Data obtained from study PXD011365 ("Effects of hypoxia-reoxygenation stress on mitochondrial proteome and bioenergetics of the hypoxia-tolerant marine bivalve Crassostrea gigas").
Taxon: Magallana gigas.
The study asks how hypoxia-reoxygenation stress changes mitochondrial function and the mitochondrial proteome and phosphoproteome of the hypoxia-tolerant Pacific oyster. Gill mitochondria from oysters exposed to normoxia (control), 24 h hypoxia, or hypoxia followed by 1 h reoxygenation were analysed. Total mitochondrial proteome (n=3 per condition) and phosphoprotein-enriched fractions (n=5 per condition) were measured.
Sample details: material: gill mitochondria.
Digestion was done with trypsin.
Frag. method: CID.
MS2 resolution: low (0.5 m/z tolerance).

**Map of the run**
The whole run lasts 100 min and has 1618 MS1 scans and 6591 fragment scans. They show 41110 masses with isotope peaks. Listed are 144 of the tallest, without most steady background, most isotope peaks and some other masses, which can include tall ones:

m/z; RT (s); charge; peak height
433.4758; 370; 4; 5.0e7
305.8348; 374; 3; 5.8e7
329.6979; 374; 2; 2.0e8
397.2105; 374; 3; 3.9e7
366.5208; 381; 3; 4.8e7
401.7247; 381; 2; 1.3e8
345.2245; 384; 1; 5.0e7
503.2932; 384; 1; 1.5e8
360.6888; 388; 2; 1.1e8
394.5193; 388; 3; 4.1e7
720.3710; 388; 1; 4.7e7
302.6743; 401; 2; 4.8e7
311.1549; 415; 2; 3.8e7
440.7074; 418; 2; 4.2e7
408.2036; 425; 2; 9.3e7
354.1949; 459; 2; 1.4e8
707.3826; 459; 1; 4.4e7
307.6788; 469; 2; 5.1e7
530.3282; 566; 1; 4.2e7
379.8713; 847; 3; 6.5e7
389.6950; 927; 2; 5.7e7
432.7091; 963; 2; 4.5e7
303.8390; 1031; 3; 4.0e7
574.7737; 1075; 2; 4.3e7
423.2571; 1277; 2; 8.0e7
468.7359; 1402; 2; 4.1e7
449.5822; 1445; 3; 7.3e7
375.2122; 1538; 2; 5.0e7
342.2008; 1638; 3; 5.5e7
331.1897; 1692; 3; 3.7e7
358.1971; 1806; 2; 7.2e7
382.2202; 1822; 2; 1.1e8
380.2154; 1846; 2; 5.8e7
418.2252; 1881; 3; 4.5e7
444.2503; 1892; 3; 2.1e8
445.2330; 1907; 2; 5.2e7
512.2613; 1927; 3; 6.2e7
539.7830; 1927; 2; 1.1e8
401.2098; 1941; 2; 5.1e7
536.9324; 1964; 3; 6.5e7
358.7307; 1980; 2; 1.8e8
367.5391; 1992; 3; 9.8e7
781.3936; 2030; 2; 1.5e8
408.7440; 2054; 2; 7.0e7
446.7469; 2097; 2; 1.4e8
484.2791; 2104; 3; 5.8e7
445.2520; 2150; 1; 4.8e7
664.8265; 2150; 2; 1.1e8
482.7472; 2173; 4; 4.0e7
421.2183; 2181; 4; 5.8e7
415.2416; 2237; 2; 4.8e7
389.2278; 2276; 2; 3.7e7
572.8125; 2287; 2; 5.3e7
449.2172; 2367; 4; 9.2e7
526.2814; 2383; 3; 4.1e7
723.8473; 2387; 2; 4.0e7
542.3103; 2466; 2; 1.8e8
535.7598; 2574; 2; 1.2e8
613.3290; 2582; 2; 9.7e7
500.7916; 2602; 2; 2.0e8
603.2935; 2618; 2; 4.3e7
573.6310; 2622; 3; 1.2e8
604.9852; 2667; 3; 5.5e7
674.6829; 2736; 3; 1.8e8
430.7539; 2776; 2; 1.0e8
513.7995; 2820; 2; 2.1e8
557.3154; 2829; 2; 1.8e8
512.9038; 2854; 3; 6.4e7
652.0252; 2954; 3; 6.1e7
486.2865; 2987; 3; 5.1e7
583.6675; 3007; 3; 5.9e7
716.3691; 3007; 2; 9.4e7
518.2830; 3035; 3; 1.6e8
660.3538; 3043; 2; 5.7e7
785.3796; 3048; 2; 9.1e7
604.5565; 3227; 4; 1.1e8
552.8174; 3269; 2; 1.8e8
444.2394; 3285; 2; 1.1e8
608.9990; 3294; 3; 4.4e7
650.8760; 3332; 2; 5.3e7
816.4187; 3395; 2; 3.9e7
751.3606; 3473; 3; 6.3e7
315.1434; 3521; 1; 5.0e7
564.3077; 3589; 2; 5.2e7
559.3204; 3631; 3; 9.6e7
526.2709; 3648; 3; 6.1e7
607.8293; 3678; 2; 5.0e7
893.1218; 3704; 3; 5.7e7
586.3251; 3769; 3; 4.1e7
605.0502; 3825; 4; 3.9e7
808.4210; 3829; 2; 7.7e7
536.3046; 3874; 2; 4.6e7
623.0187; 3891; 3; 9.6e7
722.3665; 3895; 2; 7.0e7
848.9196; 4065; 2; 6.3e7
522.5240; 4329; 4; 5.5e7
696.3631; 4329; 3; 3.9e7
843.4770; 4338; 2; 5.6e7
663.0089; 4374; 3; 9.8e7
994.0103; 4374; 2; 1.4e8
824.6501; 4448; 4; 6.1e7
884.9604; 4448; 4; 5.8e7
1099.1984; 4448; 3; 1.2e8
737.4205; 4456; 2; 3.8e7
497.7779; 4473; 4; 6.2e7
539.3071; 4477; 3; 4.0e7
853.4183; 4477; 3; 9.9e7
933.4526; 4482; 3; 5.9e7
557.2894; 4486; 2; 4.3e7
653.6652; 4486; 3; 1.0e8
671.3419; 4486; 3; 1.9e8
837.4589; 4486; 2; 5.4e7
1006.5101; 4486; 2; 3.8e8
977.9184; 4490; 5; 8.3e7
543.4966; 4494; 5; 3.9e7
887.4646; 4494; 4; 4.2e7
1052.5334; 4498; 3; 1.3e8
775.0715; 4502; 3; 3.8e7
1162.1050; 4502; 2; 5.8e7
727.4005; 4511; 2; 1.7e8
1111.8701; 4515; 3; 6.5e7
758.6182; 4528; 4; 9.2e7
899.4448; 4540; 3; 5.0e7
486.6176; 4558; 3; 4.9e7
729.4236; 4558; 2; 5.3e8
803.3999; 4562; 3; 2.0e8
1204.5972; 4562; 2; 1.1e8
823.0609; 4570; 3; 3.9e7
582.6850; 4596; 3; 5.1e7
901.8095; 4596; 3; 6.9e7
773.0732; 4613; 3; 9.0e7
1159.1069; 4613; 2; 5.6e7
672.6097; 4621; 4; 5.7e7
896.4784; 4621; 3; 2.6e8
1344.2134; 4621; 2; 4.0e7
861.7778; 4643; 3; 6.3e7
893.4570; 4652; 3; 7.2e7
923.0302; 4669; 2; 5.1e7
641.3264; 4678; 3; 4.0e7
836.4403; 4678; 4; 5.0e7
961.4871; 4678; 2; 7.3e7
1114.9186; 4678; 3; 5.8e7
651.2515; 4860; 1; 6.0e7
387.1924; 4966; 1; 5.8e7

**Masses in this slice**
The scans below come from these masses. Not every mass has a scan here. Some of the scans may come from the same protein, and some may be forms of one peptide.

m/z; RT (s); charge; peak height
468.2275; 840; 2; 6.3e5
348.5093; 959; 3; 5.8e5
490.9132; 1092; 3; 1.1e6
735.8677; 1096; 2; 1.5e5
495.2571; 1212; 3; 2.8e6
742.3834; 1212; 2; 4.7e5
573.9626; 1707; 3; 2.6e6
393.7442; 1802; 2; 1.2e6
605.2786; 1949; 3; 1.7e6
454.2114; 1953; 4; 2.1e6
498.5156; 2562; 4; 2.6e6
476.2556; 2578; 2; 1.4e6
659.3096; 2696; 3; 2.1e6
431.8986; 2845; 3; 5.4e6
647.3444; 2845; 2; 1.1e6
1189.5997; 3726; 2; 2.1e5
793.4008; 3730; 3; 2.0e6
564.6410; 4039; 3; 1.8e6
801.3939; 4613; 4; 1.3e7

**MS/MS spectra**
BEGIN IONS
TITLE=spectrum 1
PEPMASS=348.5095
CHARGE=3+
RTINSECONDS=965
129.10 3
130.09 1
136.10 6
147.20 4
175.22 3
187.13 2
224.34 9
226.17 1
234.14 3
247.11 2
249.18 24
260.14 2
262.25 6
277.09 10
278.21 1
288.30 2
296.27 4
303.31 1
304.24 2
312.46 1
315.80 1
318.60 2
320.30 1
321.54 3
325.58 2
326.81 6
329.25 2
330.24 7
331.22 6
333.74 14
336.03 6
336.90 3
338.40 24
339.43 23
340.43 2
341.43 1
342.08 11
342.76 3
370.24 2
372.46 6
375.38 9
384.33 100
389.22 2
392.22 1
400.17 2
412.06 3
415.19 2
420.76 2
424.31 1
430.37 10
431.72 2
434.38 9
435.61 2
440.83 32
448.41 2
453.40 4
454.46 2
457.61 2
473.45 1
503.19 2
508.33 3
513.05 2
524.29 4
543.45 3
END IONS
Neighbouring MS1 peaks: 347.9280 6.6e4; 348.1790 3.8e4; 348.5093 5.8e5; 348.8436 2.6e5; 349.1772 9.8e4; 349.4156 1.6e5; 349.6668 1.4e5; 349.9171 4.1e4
Leading candidate: YIDKADYR
ID confidence: near certain
Peaks accounted for: y1 = 175.22 | y2 = 338.40 | y3 = 453.40 | y4 = 524.29 | y5 2+ = 326.81 | y6 2+ = 384.33 | y7 2+ = 440.83 | b2 = 277.09 | b5 2+ = 296.27 | a2 = 249.18 | y3 13C = 454.46

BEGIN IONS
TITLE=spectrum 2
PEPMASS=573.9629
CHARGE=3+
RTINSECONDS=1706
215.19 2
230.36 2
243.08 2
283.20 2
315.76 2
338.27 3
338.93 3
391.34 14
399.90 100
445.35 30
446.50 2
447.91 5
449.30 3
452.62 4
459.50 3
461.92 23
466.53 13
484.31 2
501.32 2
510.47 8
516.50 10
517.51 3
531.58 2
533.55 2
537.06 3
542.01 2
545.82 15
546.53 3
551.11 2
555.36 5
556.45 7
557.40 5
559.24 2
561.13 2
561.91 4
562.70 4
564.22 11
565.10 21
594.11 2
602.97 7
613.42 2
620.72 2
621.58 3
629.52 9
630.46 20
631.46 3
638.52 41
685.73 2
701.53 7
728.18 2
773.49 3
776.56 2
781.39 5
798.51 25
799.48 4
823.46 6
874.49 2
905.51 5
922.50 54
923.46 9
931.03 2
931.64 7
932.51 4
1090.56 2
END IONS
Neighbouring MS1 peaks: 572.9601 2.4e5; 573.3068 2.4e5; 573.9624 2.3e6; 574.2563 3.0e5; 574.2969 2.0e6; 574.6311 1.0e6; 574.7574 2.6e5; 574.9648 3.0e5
Leading candidate: SVVHPSTDVPANAGNVR
ID confidence: near certain
Peaks accounted for: y4 = 445.35 | y5 = 516.50 | y6 = 630.46 | y7 = 701.53 | y8 = 798.51 | y8 2+ = 399.90 | y9 2+ = 449.30 | b8 = 823.46 | b9 = 922.50 | b9 2+ = 461.92 | b10 2+ = 510.47 | b11 2+ = 545.82 | b12 2+ = 602.97 | b13 2+ = 638.52 | b16 2+ = 773.49 | y6-NH3 = 613.42 | b13-H2O 2+ = 629.52 | y4 13C = 446.50 | y5 13C = 517.51 | y6 13C = 631.46 | y8 13C = 799.48 | b9 13C = 923.46

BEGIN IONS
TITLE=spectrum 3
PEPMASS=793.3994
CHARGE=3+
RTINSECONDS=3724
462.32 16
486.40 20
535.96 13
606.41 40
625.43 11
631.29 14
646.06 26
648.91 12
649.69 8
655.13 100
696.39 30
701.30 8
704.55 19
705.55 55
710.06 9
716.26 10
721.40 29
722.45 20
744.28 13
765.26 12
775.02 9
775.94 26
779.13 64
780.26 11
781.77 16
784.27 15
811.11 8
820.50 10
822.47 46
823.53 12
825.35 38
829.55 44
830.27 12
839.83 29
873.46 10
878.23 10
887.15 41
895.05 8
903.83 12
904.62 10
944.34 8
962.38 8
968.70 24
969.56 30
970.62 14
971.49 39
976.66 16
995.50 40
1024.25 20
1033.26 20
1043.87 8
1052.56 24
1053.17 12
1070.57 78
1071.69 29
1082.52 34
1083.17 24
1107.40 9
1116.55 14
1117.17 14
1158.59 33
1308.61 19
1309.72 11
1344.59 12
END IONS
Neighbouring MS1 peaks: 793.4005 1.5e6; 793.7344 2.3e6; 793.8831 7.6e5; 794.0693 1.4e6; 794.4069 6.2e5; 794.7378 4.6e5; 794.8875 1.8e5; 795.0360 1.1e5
Leading candidate: TLVEEEGGRVPELFTDPAYQK
ID confidence: near certain
Peaks accounted for: y5 = 606.41 | y6 = 721.40 | y7 = 822.47 | y8 = 969.56 | y11 = 1308.61 | y11 2+ = 655.13 | y12 2+ = 704.55 | y14 2+ = 811.11 | y17 2+ = 968.70 | y18 2+ = 1033.26 | b6 = 701.30 | b9 = 971.49 | b9 2+ = 486.40 | b10 = 1070.57 | b10 2+ = 535.96 | b12 2+ = 648.91 | b13 2+ = 705.55 | b14 2+ = 779.13 | b15 2+ = 829.55 | b16 2+ = 887.15 | b20 2+ = 1116.55 | y16-H2O 2+ = 895.05 | b15-H2O 2+ = 820.50 | y11-H2O 2+ or y17 3+ = 646.06 | b19 2+ or b10-H2O = 1052.56 | y9 or y19 2+ = 1082.52 | y7 13C = 823.53 | y8 13C = 970.62 | b10 13C = 1071.69 | y11 13C = 1309.72

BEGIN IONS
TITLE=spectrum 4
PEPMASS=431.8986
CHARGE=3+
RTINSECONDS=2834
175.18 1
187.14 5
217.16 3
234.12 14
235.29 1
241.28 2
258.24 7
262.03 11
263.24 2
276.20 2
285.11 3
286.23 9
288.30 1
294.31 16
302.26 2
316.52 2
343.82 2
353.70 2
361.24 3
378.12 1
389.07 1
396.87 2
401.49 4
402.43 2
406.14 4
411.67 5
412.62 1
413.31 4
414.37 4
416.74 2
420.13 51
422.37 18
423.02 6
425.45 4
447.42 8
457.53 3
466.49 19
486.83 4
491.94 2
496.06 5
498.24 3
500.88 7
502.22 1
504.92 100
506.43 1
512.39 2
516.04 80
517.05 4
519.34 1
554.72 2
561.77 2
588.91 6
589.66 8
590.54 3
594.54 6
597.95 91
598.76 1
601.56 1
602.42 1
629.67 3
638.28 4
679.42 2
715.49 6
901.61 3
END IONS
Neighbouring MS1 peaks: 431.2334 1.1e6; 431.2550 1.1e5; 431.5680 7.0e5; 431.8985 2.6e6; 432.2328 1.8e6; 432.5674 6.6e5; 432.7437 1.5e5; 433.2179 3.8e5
Leading candidate: VWDTIQKEFK
ID confidence: near certain
Peaks accounted for: y2 = 294.31 | y6 2+ = 396.87 | y7 2+ = 447.42 | y8 2+ = 504.92 | y9 2+ = 597.95 | b2 = 286.23 | b8 2+ = 500.88 | y9-NH3 2+ = 589.66 | a2 = 258.24

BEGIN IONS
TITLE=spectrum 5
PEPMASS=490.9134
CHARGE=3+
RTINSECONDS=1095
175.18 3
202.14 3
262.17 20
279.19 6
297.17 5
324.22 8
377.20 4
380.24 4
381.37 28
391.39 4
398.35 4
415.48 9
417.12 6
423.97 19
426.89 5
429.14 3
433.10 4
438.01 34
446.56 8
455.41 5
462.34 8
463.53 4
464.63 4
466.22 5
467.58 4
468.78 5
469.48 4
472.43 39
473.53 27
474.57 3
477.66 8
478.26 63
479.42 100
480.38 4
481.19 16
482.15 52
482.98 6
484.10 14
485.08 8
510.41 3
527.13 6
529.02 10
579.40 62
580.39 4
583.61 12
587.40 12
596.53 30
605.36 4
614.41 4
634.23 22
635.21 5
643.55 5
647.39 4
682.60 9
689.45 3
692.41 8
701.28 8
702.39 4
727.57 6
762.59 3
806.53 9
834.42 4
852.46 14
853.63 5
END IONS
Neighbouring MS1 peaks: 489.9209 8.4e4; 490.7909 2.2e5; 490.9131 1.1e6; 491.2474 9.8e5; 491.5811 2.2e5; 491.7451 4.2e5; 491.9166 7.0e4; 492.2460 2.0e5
Leading candidate: QGQTIHNITSESR
ID confidence: near certain
Peaks accounted for: y1 = 175.18 | y2 = 262.17 | y3 = 391.39 | y4 = 478.26 | y5 = 579.40 | y6 = 692.41 | y7 = 806.53 | y8 2+ = 472.43 | y9 2+ = 529.02 | y11 2+ = 643.55 | b11 2+ = 605.36 | b3-NH3 = 297.17 | b5-H2O = 510.41 | b6-H2O = 647.39 | b6-H2O 2+ = 324.22 | b7-H2O 2+ = 381.37 | b8-H2O 2+ = 438.01 | b11-H2O 2+ = 596.53 | y5 13C = 580.39

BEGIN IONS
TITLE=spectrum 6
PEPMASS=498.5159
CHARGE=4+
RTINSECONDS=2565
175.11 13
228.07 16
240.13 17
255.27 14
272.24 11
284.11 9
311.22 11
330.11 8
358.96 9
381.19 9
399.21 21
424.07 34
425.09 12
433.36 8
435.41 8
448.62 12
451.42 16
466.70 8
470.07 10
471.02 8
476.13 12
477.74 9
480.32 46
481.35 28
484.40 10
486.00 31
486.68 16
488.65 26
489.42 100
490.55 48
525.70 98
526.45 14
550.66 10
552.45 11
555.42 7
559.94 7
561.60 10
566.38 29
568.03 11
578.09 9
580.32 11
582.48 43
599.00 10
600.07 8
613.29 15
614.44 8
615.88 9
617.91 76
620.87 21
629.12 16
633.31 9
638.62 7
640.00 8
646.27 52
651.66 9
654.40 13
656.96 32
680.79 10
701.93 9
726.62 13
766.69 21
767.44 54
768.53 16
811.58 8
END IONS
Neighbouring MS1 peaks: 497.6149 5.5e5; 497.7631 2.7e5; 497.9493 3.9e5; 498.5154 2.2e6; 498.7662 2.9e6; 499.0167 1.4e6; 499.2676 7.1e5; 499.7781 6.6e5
Leading candidate: VKQEKSTDNNFEIITPK
ID confidence: long shot
Peaks accounted for: b2 = 228.07 | b5 = 613.29 | b13 2+ = 767.44 | b11 2+ or y11 2+ = 646.27

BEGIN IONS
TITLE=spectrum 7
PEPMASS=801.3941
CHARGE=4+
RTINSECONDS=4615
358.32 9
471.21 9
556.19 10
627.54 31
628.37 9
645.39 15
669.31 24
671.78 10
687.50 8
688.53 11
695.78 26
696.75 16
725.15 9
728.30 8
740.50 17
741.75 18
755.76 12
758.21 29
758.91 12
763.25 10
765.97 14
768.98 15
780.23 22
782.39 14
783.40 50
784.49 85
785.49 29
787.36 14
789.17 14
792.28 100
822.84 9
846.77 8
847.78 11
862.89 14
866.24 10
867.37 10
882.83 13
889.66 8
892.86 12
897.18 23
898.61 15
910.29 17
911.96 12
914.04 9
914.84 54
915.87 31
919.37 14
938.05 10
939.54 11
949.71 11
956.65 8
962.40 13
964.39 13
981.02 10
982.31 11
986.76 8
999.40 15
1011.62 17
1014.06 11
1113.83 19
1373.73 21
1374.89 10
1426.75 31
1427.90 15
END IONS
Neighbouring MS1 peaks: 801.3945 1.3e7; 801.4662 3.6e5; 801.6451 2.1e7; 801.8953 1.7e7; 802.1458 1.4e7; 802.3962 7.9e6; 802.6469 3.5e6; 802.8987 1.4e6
Leading candidate: EAEGEIPVAKTEEMESETKNTNLLASPQR picked at isotope +1
ID confidence: toss-up
Peaks accounted for: y7 = 784.49 | y8 = 898.61 | y10 = 1113.83 | y14 2+ = 780.23 | y16 2+ = 910.29 | b14 2+ = 758.21 | b15 2+ = 822.84 | b16 2+ = 866.24 | b18 2+ = 981.02 | b21 3+ = 768.98 | y7 13C = 785.49

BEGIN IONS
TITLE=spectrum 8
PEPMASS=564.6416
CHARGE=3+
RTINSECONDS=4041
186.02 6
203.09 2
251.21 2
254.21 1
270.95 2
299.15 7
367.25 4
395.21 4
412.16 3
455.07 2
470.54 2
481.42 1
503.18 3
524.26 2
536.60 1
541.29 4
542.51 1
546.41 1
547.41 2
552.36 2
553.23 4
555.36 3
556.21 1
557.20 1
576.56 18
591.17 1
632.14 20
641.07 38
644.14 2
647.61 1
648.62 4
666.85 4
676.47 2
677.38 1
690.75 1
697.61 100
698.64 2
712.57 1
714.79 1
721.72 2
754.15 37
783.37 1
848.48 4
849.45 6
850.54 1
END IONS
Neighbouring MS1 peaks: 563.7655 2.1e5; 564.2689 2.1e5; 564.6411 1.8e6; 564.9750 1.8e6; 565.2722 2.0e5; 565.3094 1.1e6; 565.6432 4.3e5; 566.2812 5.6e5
Leading candidate: ANILEPDIFHLNPAK
ID confidence: near certain
Peaks accounted for: y10 2+ = 576.56 | y11 2+ = 641.07 | y12 2+ = 697.61 | y13 2+ = 754.15 | y13 3+ = 503.18 | b2 = 186.02 | b3 = 299.15 | b5 = 541.29 | b4-NH3 = 395.21 | b8-H2O = 848.48 | b8-NH3 = 849.45 | b11 2+ or y11-H2O 2+ = 632.14 | b8-NH3 13C = 850.54

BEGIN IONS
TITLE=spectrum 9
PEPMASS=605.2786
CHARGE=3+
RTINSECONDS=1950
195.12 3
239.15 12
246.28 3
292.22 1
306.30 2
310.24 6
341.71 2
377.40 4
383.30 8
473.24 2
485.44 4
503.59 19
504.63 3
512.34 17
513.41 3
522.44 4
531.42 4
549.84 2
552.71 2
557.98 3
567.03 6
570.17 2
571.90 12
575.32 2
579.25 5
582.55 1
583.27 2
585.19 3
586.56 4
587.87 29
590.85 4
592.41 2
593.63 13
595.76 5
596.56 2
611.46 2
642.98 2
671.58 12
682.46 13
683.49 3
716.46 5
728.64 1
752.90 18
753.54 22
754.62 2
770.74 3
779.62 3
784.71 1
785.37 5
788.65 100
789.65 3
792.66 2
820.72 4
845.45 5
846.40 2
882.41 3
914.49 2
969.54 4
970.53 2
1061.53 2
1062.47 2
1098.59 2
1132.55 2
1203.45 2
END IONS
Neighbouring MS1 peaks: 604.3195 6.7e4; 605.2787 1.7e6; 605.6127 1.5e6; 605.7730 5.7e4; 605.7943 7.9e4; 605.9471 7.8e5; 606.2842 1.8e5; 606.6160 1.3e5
Leading candidate: THAYGWESEAAVEHAR
ID confidence: near certain
Peaks accounted for: y2 = 246.28 | y3 = 383.30 | y4 = 512.34 | y5 = 611.46 | y5 2+ = 306.30 | y6 = 682.46 | y7 = 753.54 | y7 2+ = 377.40 | y8 = 882.41 | y9 = 969.54 | y9 2+ = 485.44 | y10 = 1098.59 | y12 2+ = 671.58 | y13 2+ = 752.90 | y14 2+ = 788.65 | y15 3+ = 571.90 | b2 = 239.15 | b3 = 310.24 | b4 = 473.24 | b7 = 845.45 | b9 = 1061.53 | b9 2+ = 531.42 | b10 = 1132.55 | b10 2+ = 567.03 | b9-H2O 2+ = 522.44 | b11-H2O 2+ = 593.63 | y4 13C = 513.41 | y6 13C = 683.49 | y7 13C = 754.62 | b7 13C = 846.40 | y9 13C = 970.53 | b9 13C = 1062.47

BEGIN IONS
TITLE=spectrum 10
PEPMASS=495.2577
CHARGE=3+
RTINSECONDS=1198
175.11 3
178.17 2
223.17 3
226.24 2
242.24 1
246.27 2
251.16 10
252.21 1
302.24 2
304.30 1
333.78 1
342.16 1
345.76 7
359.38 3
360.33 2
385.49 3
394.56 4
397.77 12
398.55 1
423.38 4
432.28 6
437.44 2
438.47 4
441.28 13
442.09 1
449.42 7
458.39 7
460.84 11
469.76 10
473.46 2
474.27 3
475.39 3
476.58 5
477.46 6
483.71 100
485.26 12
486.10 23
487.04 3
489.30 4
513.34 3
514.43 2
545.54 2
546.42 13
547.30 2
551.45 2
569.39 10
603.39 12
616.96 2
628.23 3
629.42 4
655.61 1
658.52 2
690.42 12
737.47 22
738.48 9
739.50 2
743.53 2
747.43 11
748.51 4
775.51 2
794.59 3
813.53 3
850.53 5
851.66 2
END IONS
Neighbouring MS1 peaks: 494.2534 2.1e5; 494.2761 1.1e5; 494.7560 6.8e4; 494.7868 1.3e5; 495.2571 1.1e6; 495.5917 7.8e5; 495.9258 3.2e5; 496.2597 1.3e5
Leading candidate: VRIEAPQSGGGQER
ID confidence: near certain
Peaks accounted for: y1 = 175.11 | y3 = 432.28 | y5 = 546.42 | y6 = 603.39 | y6 2+ = 302.24 | y7 = 690.42 | y7 2+ = 345.76 | y9 2+ = 458.39 | b5 = 569.39 | b7 = 794.59 | b7 2+ = 397.77 | b8 2+ = 441.28 | b9 2+ = 469.76 | b9-H2O 2+ = 460.84 | y5 13C = 547.30

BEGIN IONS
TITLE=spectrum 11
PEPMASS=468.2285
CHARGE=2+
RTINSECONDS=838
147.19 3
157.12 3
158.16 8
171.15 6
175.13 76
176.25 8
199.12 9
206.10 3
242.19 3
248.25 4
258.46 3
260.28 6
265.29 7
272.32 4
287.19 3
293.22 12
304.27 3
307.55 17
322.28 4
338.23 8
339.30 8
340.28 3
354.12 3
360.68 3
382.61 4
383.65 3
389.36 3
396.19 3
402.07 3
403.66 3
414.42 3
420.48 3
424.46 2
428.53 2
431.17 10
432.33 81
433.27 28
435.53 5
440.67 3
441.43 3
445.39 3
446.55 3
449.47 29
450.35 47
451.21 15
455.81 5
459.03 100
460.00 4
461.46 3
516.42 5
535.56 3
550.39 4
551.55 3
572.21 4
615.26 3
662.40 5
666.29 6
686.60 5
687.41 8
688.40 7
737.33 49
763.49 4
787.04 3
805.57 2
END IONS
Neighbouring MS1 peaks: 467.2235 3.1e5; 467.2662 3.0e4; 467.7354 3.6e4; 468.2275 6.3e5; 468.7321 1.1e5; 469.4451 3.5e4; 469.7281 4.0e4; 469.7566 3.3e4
Leading candidate: VVAMDGDTK
ID confidence: near certain
Peaks accounted for: y1 = 147.19 | y2 = 248.25 | y6 = 666.29 | y7 = 737.33 | b2 = 199.12 | a2 = 171.15 | a3 = 242.19 | parent-H2O 2+ = 459.03

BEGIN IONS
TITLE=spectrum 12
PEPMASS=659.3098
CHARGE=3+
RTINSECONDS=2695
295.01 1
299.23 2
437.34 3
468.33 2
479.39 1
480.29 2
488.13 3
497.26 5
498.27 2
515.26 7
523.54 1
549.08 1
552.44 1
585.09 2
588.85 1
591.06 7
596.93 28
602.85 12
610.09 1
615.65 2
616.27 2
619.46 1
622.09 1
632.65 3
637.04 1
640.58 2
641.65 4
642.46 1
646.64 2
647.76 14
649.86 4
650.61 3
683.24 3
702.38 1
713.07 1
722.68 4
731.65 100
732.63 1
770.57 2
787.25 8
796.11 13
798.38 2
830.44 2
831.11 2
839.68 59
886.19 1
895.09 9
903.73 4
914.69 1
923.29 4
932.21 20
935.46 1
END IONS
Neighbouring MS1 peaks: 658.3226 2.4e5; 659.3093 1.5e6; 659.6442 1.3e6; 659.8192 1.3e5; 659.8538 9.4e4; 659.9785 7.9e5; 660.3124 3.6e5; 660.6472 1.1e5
Leading candidate: LGQSEPTSLQHDMDVYR
ID confidence: near certain
Peaks accounted for: y3 = 437.34 | y10 2+ = 632.65 | y12 2+ = 731.65 | y12 3+ = 488.13 | y13 2+ = 796.11 | y14 2+ = 839.68 | y15 2+ = 903.73 | y15 3+ = 602.85 | y16 2+ = 932.21 | b3 = 299.23 | b5 = 515.26 | b12 2+ = 647.76 | y14-H2O 2+ = 830.44 | b5-H2O = 497.26

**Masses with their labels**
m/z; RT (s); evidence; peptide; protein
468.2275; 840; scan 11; VVAMDGDTK; transketolase (K1RBC9)
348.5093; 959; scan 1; YIDKADYR; transketolase (K1RBC9)
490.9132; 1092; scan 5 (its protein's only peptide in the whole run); QGQTIHNITSESR; RRM domain-containing protein (A0A8W8M908) (rests on one peptide)
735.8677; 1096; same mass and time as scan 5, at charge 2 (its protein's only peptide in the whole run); QGQTIHNITSESR; RRM domain-containing protein (A0A8W8M908) (rests on one peptide)
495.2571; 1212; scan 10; VRIEAPQSGGGQER; cysteine desulfurase (K1QKG9)
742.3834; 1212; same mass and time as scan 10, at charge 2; VRIEAPQSGGGQER; cysteine desulfurase (K1QKG9)
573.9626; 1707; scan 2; SVVHPSTDVPANAGNVR; Carnitine O-palmitoyltransferase 2, mitochondrial (K1PT38)
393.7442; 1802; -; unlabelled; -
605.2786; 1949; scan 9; THAYGWESEAAVEHAR; cysteine desulfurase (K1QKG9)
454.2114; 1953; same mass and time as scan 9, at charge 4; THAYGWESEAAVEHAR; cysteine desulfurase (K1QKG9)
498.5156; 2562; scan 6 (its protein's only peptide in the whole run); VKQEKSTDNNFEIITPK (only a guess); Ig-like domain-containing protein (A0A8W8LLU1), if the peptide is right (rests on one peptide)
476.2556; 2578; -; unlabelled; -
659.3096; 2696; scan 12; LGQSEPTSLQHDMDVYR; transketolase (K1RBC9)
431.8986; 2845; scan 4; VWDTIQKEFK; Tetraspanin (K1QBC6)
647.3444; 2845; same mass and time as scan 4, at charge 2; VWDTIQKEFK; Tetraspanin (K1QBC6)
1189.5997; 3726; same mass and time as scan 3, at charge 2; TLVEEEGGRVPELFTDPAYQK; Carnitine O-palmitoyltransferase 2, mitochondrial (K1PT38)
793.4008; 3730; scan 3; TLVEEEGGRVPELFTDPAYQK; Carnitine O-palmitoyltransferase 2, mitochondrial (K1PT38)
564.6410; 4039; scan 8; ANILEPDIFHLNPAK; Carnitine O-palmitoyltransferase 2, mitochondrial (K1PT38)
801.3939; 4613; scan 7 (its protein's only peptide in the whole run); EAEGEIPVAKTEEMESETKNTNLLASPQR picked at isotope +1 (uncertain); Poly [ADP-ribose] polymerase (A0A8W8IRG6), if the peptide is right (rests on one peptide)

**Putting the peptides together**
- Scans 1, 11 and 12: 3 peptides of transketolase (CGI_10028694, K1RBC9, Magallana gigas). These scans cover residues 210-217, 256-272 and 408-416 of its 695 residues.
- Scans 2, 3 and 8: 3 peptides of Carnitine O-palmitoyltransferase 2, mitochondrial (CGI_10010810, K1PT38, Magallana gigas). These scans cover residues 175-189, 402-418 and 566-586 of its 1272 residues.
- Scans 9 and 10: 2 peptides of cysteine desulfurase (CGI_10010415, K1QKG9, Magallana gigas). These scans cover residues 102-117 and 286-299 of its 467 residues.